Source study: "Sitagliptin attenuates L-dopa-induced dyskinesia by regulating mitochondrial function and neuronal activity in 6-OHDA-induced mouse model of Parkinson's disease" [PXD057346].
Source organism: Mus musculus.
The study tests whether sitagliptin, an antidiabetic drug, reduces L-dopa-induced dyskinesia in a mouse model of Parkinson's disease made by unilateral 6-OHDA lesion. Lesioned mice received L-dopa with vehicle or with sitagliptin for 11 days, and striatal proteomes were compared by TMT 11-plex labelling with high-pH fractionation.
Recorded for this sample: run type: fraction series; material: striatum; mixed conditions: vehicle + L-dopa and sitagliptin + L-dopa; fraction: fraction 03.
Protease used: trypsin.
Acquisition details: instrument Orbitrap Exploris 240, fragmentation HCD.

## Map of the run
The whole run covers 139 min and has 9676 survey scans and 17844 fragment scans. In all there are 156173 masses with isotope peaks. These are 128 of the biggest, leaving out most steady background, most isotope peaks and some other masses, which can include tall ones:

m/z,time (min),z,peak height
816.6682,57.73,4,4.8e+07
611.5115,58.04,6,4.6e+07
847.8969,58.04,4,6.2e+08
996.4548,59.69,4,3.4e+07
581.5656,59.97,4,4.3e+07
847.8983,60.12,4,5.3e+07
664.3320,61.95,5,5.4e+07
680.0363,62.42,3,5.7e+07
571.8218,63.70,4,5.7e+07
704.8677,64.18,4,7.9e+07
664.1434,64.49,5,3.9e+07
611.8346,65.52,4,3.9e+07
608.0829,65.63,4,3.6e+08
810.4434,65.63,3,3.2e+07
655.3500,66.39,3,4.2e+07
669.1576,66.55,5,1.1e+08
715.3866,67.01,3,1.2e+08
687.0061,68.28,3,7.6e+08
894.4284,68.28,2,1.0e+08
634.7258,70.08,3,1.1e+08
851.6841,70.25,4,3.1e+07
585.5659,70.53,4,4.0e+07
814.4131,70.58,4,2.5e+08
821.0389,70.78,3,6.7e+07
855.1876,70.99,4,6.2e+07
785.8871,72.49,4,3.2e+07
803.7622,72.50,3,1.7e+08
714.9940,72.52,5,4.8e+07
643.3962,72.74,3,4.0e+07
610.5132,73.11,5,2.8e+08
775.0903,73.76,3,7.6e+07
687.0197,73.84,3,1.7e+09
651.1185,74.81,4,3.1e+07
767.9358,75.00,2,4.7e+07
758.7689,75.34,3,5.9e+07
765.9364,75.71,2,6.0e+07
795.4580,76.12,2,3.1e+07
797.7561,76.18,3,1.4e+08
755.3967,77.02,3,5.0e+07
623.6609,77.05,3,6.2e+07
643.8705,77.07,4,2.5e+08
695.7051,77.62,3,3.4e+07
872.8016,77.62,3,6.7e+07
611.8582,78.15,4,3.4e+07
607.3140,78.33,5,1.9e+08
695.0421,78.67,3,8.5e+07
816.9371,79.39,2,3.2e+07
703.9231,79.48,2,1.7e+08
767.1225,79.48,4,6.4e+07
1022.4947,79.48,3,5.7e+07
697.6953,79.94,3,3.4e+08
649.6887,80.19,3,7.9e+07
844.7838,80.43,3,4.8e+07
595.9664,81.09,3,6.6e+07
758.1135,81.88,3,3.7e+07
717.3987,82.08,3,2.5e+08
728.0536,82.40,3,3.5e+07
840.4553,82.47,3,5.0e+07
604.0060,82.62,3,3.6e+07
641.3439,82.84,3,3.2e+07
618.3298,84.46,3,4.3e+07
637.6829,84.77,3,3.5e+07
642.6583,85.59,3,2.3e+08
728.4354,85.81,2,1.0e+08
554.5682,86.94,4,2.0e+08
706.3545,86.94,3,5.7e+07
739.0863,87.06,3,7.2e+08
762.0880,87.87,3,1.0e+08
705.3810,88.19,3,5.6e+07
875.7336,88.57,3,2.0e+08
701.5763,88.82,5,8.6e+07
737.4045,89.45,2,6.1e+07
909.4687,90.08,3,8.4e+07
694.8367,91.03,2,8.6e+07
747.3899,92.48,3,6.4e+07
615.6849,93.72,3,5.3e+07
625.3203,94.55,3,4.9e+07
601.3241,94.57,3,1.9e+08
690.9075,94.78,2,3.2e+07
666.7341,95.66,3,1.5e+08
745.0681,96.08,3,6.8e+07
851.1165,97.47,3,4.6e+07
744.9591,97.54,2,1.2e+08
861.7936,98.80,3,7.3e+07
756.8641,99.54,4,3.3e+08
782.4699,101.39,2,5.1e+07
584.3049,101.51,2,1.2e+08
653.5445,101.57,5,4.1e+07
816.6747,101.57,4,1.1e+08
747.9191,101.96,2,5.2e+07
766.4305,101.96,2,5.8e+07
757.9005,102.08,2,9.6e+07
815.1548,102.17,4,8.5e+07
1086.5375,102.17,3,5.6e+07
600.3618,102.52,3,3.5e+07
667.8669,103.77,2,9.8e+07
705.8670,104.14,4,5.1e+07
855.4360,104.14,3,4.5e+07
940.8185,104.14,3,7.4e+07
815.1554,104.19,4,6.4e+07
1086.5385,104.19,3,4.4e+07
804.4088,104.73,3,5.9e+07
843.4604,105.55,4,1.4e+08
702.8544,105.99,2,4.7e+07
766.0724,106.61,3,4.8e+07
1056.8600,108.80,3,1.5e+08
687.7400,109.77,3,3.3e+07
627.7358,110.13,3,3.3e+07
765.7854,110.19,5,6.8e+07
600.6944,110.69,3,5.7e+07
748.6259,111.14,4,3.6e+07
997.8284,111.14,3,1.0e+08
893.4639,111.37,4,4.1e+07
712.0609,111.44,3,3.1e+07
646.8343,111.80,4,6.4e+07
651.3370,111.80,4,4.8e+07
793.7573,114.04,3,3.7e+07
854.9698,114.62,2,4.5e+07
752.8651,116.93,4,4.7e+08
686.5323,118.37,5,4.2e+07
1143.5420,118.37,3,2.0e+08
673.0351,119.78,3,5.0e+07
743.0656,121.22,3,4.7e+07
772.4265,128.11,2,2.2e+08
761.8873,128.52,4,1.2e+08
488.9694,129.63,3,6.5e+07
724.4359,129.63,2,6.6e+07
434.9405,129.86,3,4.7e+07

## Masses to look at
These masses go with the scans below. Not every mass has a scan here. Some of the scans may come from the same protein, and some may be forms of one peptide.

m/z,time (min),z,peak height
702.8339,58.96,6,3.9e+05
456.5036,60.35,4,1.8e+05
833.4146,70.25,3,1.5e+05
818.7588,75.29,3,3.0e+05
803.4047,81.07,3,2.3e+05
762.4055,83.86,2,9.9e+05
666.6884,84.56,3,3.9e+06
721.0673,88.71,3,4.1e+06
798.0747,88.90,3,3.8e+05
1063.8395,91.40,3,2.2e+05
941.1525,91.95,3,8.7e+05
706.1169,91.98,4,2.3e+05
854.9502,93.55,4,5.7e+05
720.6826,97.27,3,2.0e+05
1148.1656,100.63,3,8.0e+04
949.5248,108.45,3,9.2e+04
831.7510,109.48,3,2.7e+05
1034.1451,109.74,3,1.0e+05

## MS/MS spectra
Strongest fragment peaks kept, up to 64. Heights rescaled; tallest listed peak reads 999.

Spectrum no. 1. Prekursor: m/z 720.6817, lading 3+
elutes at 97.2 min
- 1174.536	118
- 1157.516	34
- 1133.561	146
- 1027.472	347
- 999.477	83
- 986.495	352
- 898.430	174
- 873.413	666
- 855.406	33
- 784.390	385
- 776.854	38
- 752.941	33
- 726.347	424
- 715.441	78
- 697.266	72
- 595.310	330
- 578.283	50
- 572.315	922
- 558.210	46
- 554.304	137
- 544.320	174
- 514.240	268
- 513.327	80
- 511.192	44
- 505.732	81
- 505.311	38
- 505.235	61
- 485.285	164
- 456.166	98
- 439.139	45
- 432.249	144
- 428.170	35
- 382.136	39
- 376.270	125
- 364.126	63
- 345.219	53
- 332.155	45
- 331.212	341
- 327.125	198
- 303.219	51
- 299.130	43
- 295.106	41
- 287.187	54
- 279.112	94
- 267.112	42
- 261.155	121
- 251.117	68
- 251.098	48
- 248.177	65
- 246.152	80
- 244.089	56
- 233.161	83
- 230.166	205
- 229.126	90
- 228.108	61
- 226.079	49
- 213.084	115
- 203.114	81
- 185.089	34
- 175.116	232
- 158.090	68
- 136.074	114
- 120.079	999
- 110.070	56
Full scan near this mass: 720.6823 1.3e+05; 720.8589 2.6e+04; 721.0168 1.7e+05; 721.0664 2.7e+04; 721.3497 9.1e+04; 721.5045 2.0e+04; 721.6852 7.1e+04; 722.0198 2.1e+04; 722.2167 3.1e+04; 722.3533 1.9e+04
Assignments: y1 175.116, y2 246.152, y3 345.219, y4 432.249, y5 595.310, y6 726.347, y7 873.413, y8 986.495, y9 1133.561, b1 331.212, b3 485.285, b4 572.315, b6 784.390, b7 898.430, b8 1027.472, b9 1174.536, y1-17 158.090, y2-17 229.126, y5-17 578.283, y7-18 855.406, b4-18 554.304, b9-17 1157.516, a1 303.219, a4 544.320, a8 999.477, SP internal 185.089, PD internal 213.084, NE-18 internal 226.079, FL-28 internal 233.161, NE internal 244.089, YS internal 251.098, FM-28 internal 251.117, FL internal 261.155, MY-28 internal 267.112, FM internal 279.112, MY internal 295.106, PDN internal 327.125, MYS-18 internal 364.126, MYS internal 382.136, PDNE internal 456.166, F immonium 120.079, Y immonium 136.074, intact tag 230.166
Rank 1: [TMT6plex]-TPGSPDNEFLFMYSVAR
Conf.: 0.99
Close rivals: nothing close
Source protein: E3 ubiquitin-protein ligase UBR3 (Ubr3, Q5U430)

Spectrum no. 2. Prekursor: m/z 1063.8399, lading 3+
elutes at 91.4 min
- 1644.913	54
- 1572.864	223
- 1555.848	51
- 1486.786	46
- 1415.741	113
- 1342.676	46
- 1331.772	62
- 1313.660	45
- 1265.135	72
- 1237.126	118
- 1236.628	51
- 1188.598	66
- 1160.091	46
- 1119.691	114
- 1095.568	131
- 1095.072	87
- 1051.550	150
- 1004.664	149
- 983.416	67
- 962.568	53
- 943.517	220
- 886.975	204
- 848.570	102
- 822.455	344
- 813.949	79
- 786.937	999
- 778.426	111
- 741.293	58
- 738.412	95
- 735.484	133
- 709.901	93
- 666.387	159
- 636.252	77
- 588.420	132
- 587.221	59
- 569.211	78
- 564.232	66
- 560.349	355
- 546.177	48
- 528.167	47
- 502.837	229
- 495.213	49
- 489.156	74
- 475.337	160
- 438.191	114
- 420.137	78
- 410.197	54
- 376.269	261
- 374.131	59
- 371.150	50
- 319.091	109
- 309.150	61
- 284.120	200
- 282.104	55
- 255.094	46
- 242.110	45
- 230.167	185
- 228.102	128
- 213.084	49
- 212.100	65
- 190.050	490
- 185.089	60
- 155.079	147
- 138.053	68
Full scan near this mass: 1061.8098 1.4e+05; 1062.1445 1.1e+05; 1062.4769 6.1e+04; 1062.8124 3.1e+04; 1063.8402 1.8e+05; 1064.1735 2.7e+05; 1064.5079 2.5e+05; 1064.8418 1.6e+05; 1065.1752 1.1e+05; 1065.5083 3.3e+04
Assignments: y1 376.269, y2 475.337, y3 588.420, y4 735.484, y5 848.570, y6 1004.664, y6^2 502.837, y7 1119.691, y7^2 560.349, y9 1331.772, y9^2 666.387, y10^2 709.901, y11^2 738.412, y12 1572.864, y12^2 786.937, y13^2 822.455, y14^2 886.975, y15^2 943.517, y17^2 1051.550, y18^2 1095.072, y21^2 1236.628, y22^2 1265.135, y23^2 1313.660, b1 190.050, b2 319.091, b3 420.137, y12-17 1555.848, y12-17^2 778.426, y13-17^2 813.949, b2-64 255.094, b4-18 489.156, b5-18 546.177, GP internal 155.079, SP internal 185.089, GPG internal 212.100, PD internal 213.084, SGP internal 242.110, PGE internal 284.120, GPGP internal 309.150, PGES internal 371.150, PGPGE internal 438.191, PGSPDD internal 569.211, PGESSE internal 587.221, intact tag 230.167, y18^2 M+1 1095.568, y21^2 M+1 1237.126
Rank 1: [Acetyl]-M[Oxidation]ETSGPGPGESSELEAPGSPDDRLFLVK[TMT6plex]
Conf.: 0.99
Close rivals: nothing close
Source protein: Transmembrane protein 242 (Tmem242, Q8VCR3)

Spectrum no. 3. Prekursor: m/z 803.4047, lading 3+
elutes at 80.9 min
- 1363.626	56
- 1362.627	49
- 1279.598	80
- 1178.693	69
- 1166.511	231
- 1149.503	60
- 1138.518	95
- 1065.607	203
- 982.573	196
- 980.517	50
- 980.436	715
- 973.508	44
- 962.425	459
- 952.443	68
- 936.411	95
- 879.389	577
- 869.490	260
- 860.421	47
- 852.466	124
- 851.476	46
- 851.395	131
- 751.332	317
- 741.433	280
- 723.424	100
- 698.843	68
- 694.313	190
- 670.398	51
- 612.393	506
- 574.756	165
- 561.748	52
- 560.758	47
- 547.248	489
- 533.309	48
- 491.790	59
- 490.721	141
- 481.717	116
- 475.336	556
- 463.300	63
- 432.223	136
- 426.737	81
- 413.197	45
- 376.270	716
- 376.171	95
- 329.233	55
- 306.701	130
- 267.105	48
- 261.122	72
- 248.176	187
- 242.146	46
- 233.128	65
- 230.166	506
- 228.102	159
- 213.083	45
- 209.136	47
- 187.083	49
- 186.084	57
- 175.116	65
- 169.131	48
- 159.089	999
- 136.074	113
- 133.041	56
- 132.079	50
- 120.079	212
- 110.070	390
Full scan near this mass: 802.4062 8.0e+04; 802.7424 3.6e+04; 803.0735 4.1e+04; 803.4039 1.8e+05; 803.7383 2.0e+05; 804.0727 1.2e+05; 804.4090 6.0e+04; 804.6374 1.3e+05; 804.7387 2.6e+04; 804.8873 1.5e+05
Assignments: y1 376.270, y2 475.336, y3 612.393, y3^2 306.701, y4 741.433, y5 869.490, y6 982.573, y6^2 491.790, b2 432.223, b3 547.248, b4 694.313, b5 751.332, b6 879.389, b7 980.436, b8 1166.511, b9 1279.598, y4-18 723.424, y5-18 851.476, y5-17 852.466, y5-17^2 426.737, y7-64 1065.607, y8-64 1178.693, b7-18 962.425, b10-64 1362.627, a6 851.395, a7 952.443, a8 1138.518, GQ internal 186.084, IM[Oxidation]-28 internal 233.128, IQ internal 242.146, IM[Oxidation] internal 261.122, EH internal 267.105, H immonium 110.070, F immonium 120.079, W immonium 159.089, intact tag 230.166, b10-64 M+1 1363.626
Rank 1: [TMT6plex]-SDDFGQTWIM[Oxidation]IQEHVK[TMT6plex]
Conf.: 0.99
Close rivals: nothing close
Source protein: Sortilin-related receptor (Sorl1, O88307)

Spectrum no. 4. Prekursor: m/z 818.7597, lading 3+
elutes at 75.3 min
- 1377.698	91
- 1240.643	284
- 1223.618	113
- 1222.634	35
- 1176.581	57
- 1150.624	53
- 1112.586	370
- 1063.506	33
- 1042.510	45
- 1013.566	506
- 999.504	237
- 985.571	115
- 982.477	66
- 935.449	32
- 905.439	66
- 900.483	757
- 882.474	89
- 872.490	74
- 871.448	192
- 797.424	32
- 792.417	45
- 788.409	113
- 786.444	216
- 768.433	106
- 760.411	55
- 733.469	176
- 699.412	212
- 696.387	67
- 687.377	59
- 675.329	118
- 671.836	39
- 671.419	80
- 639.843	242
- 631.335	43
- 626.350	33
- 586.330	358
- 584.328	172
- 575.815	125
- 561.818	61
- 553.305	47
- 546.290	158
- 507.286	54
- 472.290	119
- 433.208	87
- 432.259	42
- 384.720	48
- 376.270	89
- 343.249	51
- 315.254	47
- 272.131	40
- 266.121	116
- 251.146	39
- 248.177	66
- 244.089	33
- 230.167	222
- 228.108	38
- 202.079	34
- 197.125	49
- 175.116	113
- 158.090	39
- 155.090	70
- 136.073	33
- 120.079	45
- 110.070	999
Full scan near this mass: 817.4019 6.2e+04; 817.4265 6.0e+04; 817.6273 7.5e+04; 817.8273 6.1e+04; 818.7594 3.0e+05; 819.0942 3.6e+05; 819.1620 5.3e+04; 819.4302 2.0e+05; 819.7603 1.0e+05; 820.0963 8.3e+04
Assignments: y1 175.116, y4 433.208, y5 546.290, y6 675.329, y7 788.409, y8 935.449, y9 1063.506, y10 1176.581, b1 343.249, b2 472.290, b3 586.330, b4 699.412, b5 786.444, b6 900.483, b7 1013.566, b8 1150.624, b8^2 575.815, b9^2 639.843, b10^2 696.387, b11^2 760.411, y1-17 158.090, y2-17 272.131, y8-64 871.448, y9-64 999.504, y10-64 1112.586, y11-64 1240.643, y12-64 1377.698, b5-18 768.433, b6-18 882.474, b9-17^2 631.335, b10-18^2 687.377, a1 315.254, a4 671.419, a6 872.490, a7 985.571, parent-64^3 797.424, SN internal 202.079, EN internal 244.089, LH internal 251.146, HQ internal 266.121, H immonium 110.070, intact tag 230.167
Rank 1: [TMT6plex]-IENISNLHQLQM[Oxidation]LELGSNR
Conf.: 0.99
Close rivals: nothing close
Source protein: Protein phosphatase 1 regulatory subunit 7 (Ppp1r7, Q3UM45)

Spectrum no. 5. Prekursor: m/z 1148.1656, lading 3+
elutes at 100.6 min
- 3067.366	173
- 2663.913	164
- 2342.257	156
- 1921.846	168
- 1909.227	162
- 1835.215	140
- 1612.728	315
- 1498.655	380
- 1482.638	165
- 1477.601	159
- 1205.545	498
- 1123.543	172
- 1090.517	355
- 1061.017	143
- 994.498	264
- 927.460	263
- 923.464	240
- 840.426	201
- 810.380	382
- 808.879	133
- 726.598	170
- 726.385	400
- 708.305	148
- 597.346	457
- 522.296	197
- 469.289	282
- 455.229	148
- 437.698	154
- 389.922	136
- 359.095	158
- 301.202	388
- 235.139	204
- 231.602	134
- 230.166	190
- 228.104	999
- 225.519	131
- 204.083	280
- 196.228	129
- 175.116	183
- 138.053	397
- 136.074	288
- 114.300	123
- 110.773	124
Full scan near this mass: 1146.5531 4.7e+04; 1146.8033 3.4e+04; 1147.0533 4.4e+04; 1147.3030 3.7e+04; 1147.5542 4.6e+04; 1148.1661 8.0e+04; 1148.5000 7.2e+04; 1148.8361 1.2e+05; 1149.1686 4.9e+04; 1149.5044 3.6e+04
Assignments: y1 175.116, y4 522.296, y6 810.380, y7 923.464, y8 994.498, y9 1123.543, y12 1498.655, b1 301.202, b3 469.289, b4 597.346, b5 726.385, b6 840.426, b7 927.460, b8 1090.517, b9 1205.545, Y immonium 136.074, intact tag 230.166
Rank 1: [TMT6plex]-APAQENSYDC[Carbamidomethyl]GM[Oxidation]YVIC[Carbamidomethyl]NTEALC[Carbamidomethyl]QSLFR
Conf.: 0.99
Close rivals: nothing close
Source protein: Sentrin-specific protease 8 (Senp8, Q9D2Z4)

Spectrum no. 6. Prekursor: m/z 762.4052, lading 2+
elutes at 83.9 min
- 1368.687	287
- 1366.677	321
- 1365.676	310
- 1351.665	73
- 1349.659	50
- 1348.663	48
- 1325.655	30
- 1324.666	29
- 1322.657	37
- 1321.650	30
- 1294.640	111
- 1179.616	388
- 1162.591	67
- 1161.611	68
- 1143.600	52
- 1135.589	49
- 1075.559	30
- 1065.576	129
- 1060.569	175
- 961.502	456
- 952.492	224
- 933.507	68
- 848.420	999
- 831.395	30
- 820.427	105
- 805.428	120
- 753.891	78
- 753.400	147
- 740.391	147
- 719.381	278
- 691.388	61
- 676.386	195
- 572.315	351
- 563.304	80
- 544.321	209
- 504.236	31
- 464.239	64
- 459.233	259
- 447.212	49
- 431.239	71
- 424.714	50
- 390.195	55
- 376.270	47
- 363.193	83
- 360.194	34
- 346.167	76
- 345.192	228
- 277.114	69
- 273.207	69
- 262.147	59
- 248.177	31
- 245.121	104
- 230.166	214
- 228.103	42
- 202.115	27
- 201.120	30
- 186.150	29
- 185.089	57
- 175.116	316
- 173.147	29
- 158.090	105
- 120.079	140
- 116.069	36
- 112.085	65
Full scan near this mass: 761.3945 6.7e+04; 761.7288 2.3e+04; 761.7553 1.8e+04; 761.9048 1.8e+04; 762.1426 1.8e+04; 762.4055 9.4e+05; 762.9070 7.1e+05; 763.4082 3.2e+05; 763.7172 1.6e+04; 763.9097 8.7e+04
Assignments: y1 175.116, y2 262.147, y3 363.193, y4 464.239, y5 563.304, y6 676.386, y7 805.428, y8 952.492, y9 1065.576, y10 1179.616, b1 345.192, b2 459.233, b3 572.315, b4 719.381, b5 848.420, b6 961.502, b7 1060.569, y1-17 158.090, y2-17 245.121, y3-17 346.167, y4-17 447.212, y10-18 1161.611, y10-17 1162.591, b5-17 831.395, b8-18 1143.600, a2 431.239, a3 544.321, a4 691.388, a5 820.427, a6 933.507, parent-18^2 753.400, parent-17^2 753.891, VT internal 201.120, FE internal 277.114, LFE internal 390.195, NLFE internal 504.236, R-17 immonium 112.085, F immonium 120.079, intact tag 230.166
Rank 1: [TMT6plex]-DNLFEIVTTSR
Conf.: 0.99
Close rivals: nothing close
Source protein: Pleckstrin homology domain-containing family A member 1 (Plekha1, Q8BUL6)

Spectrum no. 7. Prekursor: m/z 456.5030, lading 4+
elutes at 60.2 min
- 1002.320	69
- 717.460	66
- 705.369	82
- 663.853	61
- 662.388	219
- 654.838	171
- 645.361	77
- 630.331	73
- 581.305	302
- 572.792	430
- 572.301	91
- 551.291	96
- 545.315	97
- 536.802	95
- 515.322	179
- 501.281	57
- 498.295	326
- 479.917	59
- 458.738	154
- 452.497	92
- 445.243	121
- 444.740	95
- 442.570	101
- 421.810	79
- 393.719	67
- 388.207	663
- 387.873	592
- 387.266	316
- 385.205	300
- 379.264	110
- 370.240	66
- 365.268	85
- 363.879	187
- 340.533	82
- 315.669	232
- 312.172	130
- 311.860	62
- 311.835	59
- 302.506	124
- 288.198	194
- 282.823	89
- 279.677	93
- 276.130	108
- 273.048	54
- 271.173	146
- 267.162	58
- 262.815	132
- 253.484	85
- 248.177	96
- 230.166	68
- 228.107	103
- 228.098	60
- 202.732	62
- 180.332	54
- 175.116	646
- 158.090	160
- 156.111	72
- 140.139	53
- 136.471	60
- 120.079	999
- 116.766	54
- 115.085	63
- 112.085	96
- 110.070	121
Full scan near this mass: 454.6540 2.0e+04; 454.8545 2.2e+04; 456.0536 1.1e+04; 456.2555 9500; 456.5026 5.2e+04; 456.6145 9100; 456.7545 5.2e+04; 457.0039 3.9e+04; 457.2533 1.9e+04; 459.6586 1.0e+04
Assignments: y1 175.116, y2 288.198, y3 387.266, y4 515.322, y5 662.388, y11^3 479.917, b3 630.331, b3^2 315.669, b4^2 393.719, b4^3 262.815, b5^3 311.835, b7^2 581.305, b7^3 387.873, b8^2 654.838, y1-17 158.090, y2-17 271.173, y3-17 370.240, y4-17 498.295, y5-17 645.361, b4-17^2 385.205, b5-17^2 458.738, b7-18^2 572.301, b7-17^2 572.792, FQ internal 276.130, R-17 immonium 112.085, F immonium 120.079, intact tag 230.166, b7^3 M+1 388.207
Rank 1: [TMT6plex]-REDRFLDFQVLR
Conf.: 0.99
Close rivals: nothing close
Source protein: Melanoma-associated antigen E1 (Magee1, Q6PCZ4)

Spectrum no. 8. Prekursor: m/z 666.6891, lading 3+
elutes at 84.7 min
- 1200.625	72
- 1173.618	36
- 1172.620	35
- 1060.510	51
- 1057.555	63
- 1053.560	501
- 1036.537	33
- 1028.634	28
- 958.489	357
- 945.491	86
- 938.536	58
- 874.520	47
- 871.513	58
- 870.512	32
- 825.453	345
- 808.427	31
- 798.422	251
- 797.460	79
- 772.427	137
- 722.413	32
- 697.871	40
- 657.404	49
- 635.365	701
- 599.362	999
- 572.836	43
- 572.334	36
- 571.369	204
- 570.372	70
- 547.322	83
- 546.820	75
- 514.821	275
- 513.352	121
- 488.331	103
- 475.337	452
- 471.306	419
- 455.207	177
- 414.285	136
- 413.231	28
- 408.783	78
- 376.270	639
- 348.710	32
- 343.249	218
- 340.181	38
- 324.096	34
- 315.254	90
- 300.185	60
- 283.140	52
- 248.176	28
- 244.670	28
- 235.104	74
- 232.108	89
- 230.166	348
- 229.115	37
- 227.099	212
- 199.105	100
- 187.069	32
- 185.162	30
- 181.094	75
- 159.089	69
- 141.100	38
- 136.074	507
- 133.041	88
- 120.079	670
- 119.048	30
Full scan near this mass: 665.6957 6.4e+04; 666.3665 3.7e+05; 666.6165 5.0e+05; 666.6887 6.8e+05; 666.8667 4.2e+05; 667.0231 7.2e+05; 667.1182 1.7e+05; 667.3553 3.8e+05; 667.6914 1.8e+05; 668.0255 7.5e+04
Assignments: y1 376.270, y2 475.337, y3 635.365, y4 798.422, y5 945.491, y6 1060.510, b1 343.249, b2 471.306, b3 599.362, b5 825.453, b6 938.536, b7 1053.560, b8 1200.625, b5-17 808.427, b7-17 1036.537, a1 315.254, a3 571.369, a5 797.460, PE-28 internal 199.105, PE internal 227.099, LD internal 229.115, YC[Carbamidomethyl] internal 324.096, PEL internal 340.181, PELD internal 455.207, F immonium 120.079, C(cam) immonium 133.041, Y immonium 136.074, intact tag 230.166
Rank 1: [TMT6plex]-IQQPELDFYC[Carbamidomethyl]VK[TMT6plex]
Conf.: 0.99
Close rivals: nothing close
Source protein: Ubiquitin carboxyl-terminal hydrolase MINDY-1 (Mindy1, Q76LS9)

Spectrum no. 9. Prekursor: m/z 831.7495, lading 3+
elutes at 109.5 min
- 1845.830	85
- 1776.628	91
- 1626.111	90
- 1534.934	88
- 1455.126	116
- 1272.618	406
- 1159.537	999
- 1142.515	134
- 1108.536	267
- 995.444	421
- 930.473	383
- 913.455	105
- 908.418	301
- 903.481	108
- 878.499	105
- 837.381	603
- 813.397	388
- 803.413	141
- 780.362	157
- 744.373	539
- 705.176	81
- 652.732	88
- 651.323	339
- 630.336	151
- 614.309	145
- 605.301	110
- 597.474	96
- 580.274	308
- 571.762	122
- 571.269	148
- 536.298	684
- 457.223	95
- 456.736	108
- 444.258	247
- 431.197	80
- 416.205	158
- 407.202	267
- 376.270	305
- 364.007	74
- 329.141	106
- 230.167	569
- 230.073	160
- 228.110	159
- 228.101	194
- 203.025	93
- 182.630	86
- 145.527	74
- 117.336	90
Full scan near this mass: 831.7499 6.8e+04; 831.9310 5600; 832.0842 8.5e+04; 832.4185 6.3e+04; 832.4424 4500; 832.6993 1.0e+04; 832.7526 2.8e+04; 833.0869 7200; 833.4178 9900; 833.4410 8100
Assignments: y1 376.270, y2 536.298, y3 651.323, y4 780.362, y5 837.381, y6 908.418, y7 995.444, y8 1108.536, b2 444.258, b3 630.336, b4 744.373, b6 930.473, b8 1159.537, b9 1272.618, b5-18 813.397, b6-17 913.455, b8-17 1142.515, ND internal 230.073, VND internal 329.141, intact tag 230.167
Rank 1: [TMT6plex]-VDWNSVNDLILSAGEDC[Carbamidomethyl]K[TMT6plex]
Conf.: 0.99
Close rivals: nothing close
Source protein: Intraflagellar transport protein 80 homolog (Ift80, Q8K057)

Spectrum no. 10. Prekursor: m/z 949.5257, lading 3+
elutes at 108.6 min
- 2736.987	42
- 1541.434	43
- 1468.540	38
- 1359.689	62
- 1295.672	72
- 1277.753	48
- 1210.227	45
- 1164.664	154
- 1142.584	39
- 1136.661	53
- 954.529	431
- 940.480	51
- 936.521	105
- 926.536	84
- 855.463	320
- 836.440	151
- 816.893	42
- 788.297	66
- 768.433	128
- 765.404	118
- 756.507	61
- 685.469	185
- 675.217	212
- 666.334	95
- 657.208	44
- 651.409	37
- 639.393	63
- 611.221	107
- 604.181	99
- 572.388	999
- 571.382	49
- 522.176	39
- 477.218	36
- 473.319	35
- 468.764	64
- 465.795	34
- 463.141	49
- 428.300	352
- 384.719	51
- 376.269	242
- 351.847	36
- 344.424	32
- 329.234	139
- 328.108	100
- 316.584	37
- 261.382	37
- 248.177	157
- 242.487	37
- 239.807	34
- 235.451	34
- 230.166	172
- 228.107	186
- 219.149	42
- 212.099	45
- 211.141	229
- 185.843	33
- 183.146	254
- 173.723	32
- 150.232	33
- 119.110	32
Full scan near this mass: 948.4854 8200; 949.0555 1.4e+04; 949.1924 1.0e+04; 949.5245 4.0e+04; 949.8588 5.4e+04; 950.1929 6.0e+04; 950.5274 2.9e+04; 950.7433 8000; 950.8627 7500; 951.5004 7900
Assignments: y1 376.269, y3 572.388, y4 685.469, y5 756.507, y10 1359.689, b1 329.234, b2 428.300, b4 639.393, b5 768.433, b6 855.463, b7 954.529, b9 1164.664, b10 1277.753, b7-18 936.521, a7 926.536, PI-28 internal 183.146, PI internal 211.141, PN internal 212.099, PDD internal 328.108, DM[Oxidation]EA internal 463.141, PDDM[Oxidation]E internal 604.181, PDDM[Oxidation]EA internal 675.217, intact tag 230.166
Rank 1: [TMT6plex]-VVPNESVPIIPIPDDM[Oxidation]EAIPVK[TMT6plex]
Conf.: 0.99
Close rivals: nothing close
Source protein: Receptor-type tyrosine-protein phosphatase gamma (Ptprg, Q05909)

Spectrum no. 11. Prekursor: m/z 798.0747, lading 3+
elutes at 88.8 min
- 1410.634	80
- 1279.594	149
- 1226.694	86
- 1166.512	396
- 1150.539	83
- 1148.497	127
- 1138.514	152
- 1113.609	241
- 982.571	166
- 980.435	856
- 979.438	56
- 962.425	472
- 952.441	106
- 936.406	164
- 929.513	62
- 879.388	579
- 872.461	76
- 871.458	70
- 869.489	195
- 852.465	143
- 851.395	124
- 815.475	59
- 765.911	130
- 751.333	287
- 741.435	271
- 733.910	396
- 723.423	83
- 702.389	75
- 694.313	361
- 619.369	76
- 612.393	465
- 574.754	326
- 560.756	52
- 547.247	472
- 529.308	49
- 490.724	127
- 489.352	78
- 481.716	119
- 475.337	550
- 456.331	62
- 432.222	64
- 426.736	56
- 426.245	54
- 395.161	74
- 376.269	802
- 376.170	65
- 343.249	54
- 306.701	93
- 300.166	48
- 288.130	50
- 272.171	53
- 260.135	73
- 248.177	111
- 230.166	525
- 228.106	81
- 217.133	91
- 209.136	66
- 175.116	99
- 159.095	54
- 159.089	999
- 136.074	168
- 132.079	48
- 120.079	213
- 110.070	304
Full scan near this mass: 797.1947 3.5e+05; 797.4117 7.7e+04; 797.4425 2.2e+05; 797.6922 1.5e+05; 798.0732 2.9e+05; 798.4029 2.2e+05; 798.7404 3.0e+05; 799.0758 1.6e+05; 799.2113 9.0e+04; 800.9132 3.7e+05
Relative to scan 3, the neutral mass is about 15.99 Da lighter. The peaks in common include that scan's b9, y1, y2, y3, y3^2, y4, y5 and y6.
Assignments: y1 376.269, y2 475.337, y3 612.393, y3^2 306.701, y4 741.435, y5 869.489, y6 982.571, y7 1113.609, y8 1226.694, b2 432.222, b3 547.247, b4 694.313, b5 751.333, b6 879.388, b7 980.435, b8 1166.512, b9 1279.594, b10 1410.634, y4-18 723.423, y5-17 852.465, y5-18^2 426.245, y5-17^2 426.736, b7-18 962.425, b8-18 1148.497, a6 851.395, a7 952.441, a8 1138.514, TW-28 internal 260.135, WI-28 internal 272.171, TW internal 288.130, WI internal 300.166, QEH internal 395.161, H immonium 110.070, F immonium 120.079, W immonium 159.089, intact tag 230.166
Rank 1: [TMT6plex]-SDDFGQTWIMIQEHVK[TMT6plex]
Conf.: 0.99
Close rivals: nothing close
Source protein: Sortilin-related receptor (Sorl1, O88307)

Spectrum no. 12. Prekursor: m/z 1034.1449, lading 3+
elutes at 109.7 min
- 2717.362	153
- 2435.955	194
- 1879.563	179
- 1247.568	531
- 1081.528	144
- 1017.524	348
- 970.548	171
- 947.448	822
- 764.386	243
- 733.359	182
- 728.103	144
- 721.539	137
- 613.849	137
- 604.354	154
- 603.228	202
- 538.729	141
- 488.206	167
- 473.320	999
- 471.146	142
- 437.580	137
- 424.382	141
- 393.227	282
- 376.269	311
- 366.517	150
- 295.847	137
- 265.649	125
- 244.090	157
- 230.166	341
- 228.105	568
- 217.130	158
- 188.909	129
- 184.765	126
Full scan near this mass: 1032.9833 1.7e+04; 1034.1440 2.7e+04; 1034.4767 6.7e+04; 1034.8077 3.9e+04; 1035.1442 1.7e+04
Assignments: y1 376.269, y2 473.320, y3 604.354, y4 764.386, y7 1081.528, b1 393.227, b4 733.359, b6 947.448, b8 1247.568, y7-64 1017.524, EN internal 244.090, PFDQ internal 488.206, PFDQD internal 603.228, intact tag 230.166
Rank 1: [TMT6plex]-YPENVDWNPFDQDAVGM[Oxidation]LC[Carbamidomethyl]MPK[TMT6plex]
Conf.: 0.90
Close rivals: nothing close
Source protein: DENN domain-containing protein 5A (Dennd5a, Q6PAL8)

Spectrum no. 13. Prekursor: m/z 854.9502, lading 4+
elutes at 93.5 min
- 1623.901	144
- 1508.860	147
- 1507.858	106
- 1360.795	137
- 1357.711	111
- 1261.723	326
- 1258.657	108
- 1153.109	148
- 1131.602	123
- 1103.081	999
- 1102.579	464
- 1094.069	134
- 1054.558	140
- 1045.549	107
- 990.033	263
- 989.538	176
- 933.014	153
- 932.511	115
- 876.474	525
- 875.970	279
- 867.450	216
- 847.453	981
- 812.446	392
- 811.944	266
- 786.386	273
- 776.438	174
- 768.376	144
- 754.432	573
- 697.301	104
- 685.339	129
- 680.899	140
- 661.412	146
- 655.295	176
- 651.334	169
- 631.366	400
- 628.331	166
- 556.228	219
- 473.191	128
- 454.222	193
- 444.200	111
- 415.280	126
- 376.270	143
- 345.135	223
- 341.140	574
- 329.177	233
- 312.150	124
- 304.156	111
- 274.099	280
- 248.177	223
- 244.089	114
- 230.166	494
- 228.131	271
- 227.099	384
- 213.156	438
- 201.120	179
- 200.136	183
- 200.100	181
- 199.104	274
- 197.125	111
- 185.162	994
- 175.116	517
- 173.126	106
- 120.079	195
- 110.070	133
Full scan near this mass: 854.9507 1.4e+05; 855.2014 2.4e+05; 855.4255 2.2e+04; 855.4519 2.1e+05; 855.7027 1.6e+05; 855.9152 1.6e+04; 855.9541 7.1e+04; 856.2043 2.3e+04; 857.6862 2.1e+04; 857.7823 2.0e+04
Assignments: y1 175.116, y2 304.156, y5 651.334, y7 847.453, y9 1261.723, y9^2 631.366, y10 1360.795, y10^2 680.899, y11 1507.858, y11^2 754.432, y12^2 811.944, y13^2 875.970, y14^2 932.511, y15^2 989.538, y17^2 1102.579, y18^2 1153.109, b2 213.156, b7 685.339, b8 786.386, y16-17^2 1045.549, y17-17^2 1094.069, y22-18^2 1357.711, b8-18 768.376, b9-18 867.450, a2 185.162, TV-28 internal 173.126, PV internal 197.125, TP internal 199.104, AQ internal 200.100, VQ-28 internal 200.136, TV internal 201.120, PE internal 227.099, VQ internal 228.131, EN internal 244.089, SGE internal 274.099, QTV internal 329.177, PEN internal 341.140, SGEA internal 345.135, GK[TMT6plex] internal 415.280, PENL internal 454.222, FVGK[TMT6plex] internal 661.412, PENLQD internal 697.301, F immonium 120.079, intact tag 230.166, y12^2 M+1 812.446, y13^2 M+1 876.474, y14^2 M+1 933.014, y15^2 M+1 990.033, y17^2 M+1 1103.081, y11 M+1 1508.860
Rank 1: IVSGEAQTVQVTPENLQDFVGK[TMT6plex]PVFTVER
Conf.: 0.99
Close rivals: nothing close
Source protein: Lon protease homolog, mitochondrial (Lonp1, Q8CGK3)

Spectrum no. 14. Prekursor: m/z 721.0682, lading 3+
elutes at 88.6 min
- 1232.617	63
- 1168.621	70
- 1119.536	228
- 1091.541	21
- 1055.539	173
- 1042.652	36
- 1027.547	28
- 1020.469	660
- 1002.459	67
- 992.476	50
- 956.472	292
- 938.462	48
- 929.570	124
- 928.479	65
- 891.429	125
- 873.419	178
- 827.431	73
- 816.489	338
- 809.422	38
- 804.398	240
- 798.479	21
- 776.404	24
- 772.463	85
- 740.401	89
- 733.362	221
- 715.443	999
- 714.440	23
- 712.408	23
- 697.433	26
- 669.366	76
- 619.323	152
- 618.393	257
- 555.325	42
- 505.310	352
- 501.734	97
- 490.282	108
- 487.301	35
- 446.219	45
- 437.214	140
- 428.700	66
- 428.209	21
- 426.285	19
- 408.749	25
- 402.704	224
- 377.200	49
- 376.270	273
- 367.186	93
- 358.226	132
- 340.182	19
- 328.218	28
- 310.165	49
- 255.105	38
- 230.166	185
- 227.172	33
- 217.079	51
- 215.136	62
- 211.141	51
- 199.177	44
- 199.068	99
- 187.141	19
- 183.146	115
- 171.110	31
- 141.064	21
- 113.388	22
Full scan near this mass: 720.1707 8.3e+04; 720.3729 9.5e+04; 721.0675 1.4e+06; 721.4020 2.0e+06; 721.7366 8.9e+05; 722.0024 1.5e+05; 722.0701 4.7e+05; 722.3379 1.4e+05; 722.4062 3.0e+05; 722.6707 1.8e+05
Assignments: y1 376.270, y2 505.310, y3 618.393, y4 715.443, y4^2 358.226, y5 816.489, y5^2 408.749, y6 929.570, y7 1042.652, b1 377.200, b2 490.282, b3 619.323, b4 733.362, b5 804.398, b6 891.429, b7 1020.469, b8 1119.536, b9 1232.617, y2-18 487.301, y4-18 697.433, y5-18 798.479, b2-64 426.285, b3-64 555.325, b4-64 669.366, b5-64 740.401, b6-64 827.431, b6-18 873.419, b7-64 956.472, b7-18 1002.459, b8-64 1055.539, b9-64 1168.621, a5 776.404, a7 992.476, a8 1091.541, PL-28 internal 183.146, IT-28 internal 187.141, SE-18 internal 199.068, LI-28 internal 199.177, PL internal 211.141, IT internal 215.136, SE internal 217.079, LI internal 227.172, LIT internal 328.218, PLE internal 340.182, IENA internal 428.209, intact tag 230.166
Rank 1: [TMT6plex]-M[Oxidation]IENASEVLITPLEK[TMT6plex]
Conf.: 0.99
Close rivals: nothing close
Source protein: Rho GTPase-activating protein 26 (Arhgap26, Q6ZQ82)

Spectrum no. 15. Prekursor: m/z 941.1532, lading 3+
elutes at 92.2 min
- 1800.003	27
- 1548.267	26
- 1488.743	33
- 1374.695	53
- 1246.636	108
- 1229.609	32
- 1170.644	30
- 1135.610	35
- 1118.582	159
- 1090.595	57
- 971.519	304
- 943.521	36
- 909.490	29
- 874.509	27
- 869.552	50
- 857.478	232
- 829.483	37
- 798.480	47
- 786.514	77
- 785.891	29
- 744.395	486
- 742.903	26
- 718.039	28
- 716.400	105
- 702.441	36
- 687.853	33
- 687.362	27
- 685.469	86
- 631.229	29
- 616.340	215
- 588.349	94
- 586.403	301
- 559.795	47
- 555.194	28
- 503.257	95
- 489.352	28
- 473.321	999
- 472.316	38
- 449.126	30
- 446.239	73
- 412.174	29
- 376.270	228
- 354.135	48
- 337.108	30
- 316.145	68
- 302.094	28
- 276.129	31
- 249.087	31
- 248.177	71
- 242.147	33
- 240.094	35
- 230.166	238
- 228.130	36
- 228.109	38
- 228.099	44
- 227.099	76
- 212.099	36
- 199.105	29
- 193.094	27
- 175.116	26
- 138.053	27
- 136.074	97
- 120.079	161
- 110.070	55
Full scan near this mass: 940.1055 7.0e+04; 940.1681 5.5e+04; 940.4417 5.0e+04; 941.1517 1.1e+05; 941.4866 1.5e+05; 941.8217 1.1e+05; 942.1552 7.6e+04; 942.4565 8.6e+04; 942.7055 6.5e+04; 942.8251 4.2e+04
Assignments: y1 376.270, y2 473.321, y3 586.403, y4 685.469, y5 786.514, b2 446.239, b3 503.257, b4 616.340, b5 744.395, b6 857.478, b7 971.519, b8 1118.582, b9 1246.636, b10 1374.695, b11 1488.743, y6-64 869.552, y9-64 1170.644, b9-17 1229.609, a4 588.349, a5 716.400, a6 829.483, a7 943.521, a8 1090.595, LN internal 228.130, LQ internal 242.147, M[Oxidation]T internal 249.087, FQ internal 276.129, DDA internal 302.094, DDAM[Oxidation] internal 449.126, F immonium 120.079, intact tag 230.166
Rank 1: [TMT6plex]-SEGLQLNFQQNVDDAM[Oxidation]TVLPK[TMT6plex]
Conf.: 0.99
Close rivals: nothing close
Source protein: Ubiquitin carboxyl-terminal hydrolase MINDY-1 (Mindy1, Q76LS9)

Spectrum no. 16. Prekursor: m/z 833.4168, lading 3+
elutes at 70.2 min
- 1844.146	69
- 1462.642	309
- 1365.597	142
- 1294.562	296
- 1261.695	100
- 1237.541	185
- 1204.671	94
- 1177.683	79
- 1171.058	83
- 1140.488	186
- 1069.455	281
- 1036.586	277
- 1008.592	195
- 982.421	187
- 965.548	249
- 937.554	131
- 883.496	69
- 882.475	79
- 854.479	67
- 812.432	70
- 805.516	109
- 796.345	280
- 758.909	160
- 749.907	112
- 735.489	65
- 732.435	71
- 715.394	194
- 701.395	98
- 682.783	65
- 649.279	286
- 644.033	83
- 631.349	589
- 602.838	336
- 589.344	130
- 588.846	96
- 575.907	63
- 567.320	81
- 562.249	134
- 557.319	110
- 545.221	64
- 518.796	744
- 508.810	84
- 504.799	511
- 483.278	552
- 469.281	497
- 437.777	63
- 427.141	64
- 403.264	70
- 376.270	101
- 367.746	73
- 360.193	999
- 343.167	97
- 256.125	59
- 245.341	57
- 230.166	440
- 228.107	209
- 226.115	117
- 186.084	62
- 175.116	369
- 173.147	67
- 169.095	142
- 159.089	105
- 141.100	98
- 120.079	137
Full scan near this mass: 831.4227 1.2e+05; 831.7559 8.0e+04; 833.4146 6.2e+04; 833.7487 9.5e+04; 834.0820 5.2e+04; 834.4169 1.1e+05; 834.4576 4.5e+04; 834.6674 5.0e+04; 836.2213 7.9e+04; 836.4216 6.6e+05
Assignments: y1 175.116, y3 360.193, y5 562.249, y6 649.279, y7 796.345, y8 982.421, y9 1069.455, y10 1140.488, y11 1237.541, y12 1294.562, y13 1365.597, y14 1462.642, b2^2 367.746, b3 805.516, b3^2 403.264, b4 965.548, b4^2 483.278, b5 1036.586, b5^2 518.796, b6^2 567.320, b7 1204.671, b7^2 602.838, b8 1261.695, b8^2 631.349, b10^2 715.394, b11^2 758.909, y3-17 343.167, y5-17 545.221, b11-18^2 749.907, a4 937.554, a5 1008.592, AP-28 internal 141.100, AP internal 169.095, GQ internal 186.084, PAG internal 226.115, PAS internal 256.125, F immonium 120.079, W immonium 159.089, intact tag 230.166
Rank 1: [TMT6plex]-FK[TMT6plex]AC[Carbamidomethyl]APAGPASWFSSDGQR
Conf.: 0.99
Close rivals: nothing close
Source protein: RUN domain-containing protein 3A (Rundc3a, O08576)

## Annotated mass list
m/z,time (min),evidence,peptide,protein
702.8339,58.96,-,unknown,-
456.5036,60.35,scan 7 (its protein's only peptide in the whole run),[TMT6plex]-REDRFLDFQVLR,Magee1 (rests on one peptide)
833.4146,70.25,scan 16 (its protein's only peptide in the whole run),[TMT6plex]-FK[TMT6plex]AC[Carbamidomethyl]APAGPASWFSSDGQR,Rundc3a (rests on one peptide)
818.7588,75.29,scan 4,[TMT6plex]-IENISNLHQLQM[Oxidation]LELGSNR,Ppp1r7
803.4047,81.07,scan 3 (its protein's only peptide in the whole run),[TMT6plex]-SDDFGQTWIM[Oxidation]IQEHVK[TMT6plex],Sorl1 (rests on one peptide)
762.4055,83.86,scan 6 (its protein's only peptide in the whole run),[TMT6plex]-DNLFEIVTTSR,Plekha1 (rests on one peptide)
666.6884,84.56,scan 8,[TMT6plex]-IQQPELDFYC[Carbamidomethyl]VK[TMT6plex],Mindy1
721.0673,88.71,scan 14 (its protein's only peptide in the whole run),[TMT6plex]-M[Oxidation]IENASEVLITPLEK[TMT6plex],Arhgap26 (rests on one peptide)
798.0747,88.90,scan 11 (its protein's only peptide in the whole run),[TMT6plex]-SDDFGQTWIMIQEHVK[TMT6plex],Sorl1 (rests on one peptide)
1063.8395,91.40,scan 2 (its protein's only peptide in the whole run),[Acetyl]-M[Oxidation]ETSGPGPGESSELEAPGSPDDRLFLVK[TMT6plex],Tmem242 (rests on one peptide)
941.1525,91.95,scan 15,[TMT6plex]-SEGLQLNFQQNVDDAM[Oxidation]TVLPK[TMT6plex],Mindy1
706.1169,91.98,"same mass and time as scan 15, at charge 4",[TMT6plex]-SEGLQLNFQQNVDDAM[Oxidation]TVLPK[TMT6plex],Mindy1
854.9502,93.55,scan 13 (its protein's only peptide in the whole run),IVSGEAQTVQVTPENLQDFVGK[TMT6plex]PVFTVER,Lonp1 (rests on one peptide)
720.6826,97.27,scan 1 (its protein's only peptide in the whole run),[TMT6plex]-TPGSPDNEFLFMYSVAR,Ubr3 (rests on one peptide)
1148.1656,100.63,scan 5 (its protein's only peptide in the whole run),[TMT6plex]-APAQENSYDC[Carbamidomethyl]GM[Oxidation]YVIC[Carbamidomethyl]NTEALC[Carbamidomethyl]QSLFR,Senp8 (rests on one peptide)
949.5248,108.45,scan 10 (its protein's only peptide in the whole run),[TMT6plex]-VVPNESVPIIPIPDDM[Oxidation]EAIPVK[TMT6plex],Ptprg (rests on one peptide)
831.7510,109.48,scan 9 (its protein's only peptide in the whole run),[TMT6plex]-VDWNSVNDLILSAGEDC[Carbamidomethyl]K[TMT6plex],Ift80 (rests on one peptide)
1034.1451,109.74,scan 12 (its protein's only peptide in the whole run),[TMT6plex]-YPENVDWNPFDQDAVGM[Oxidation]LC[Carbamidomethyl]MPK[TMT6plex],Dennd5a (rests on one peptide)

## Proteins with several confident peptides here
- Scans 8 and 15: 2 peptides of Ubiquitin carboxyl-terminal hydrolase MINDY-1 (Mindy1, Q76LS9). These scans cover residues 106-117 and 183-203 of its 468 residues.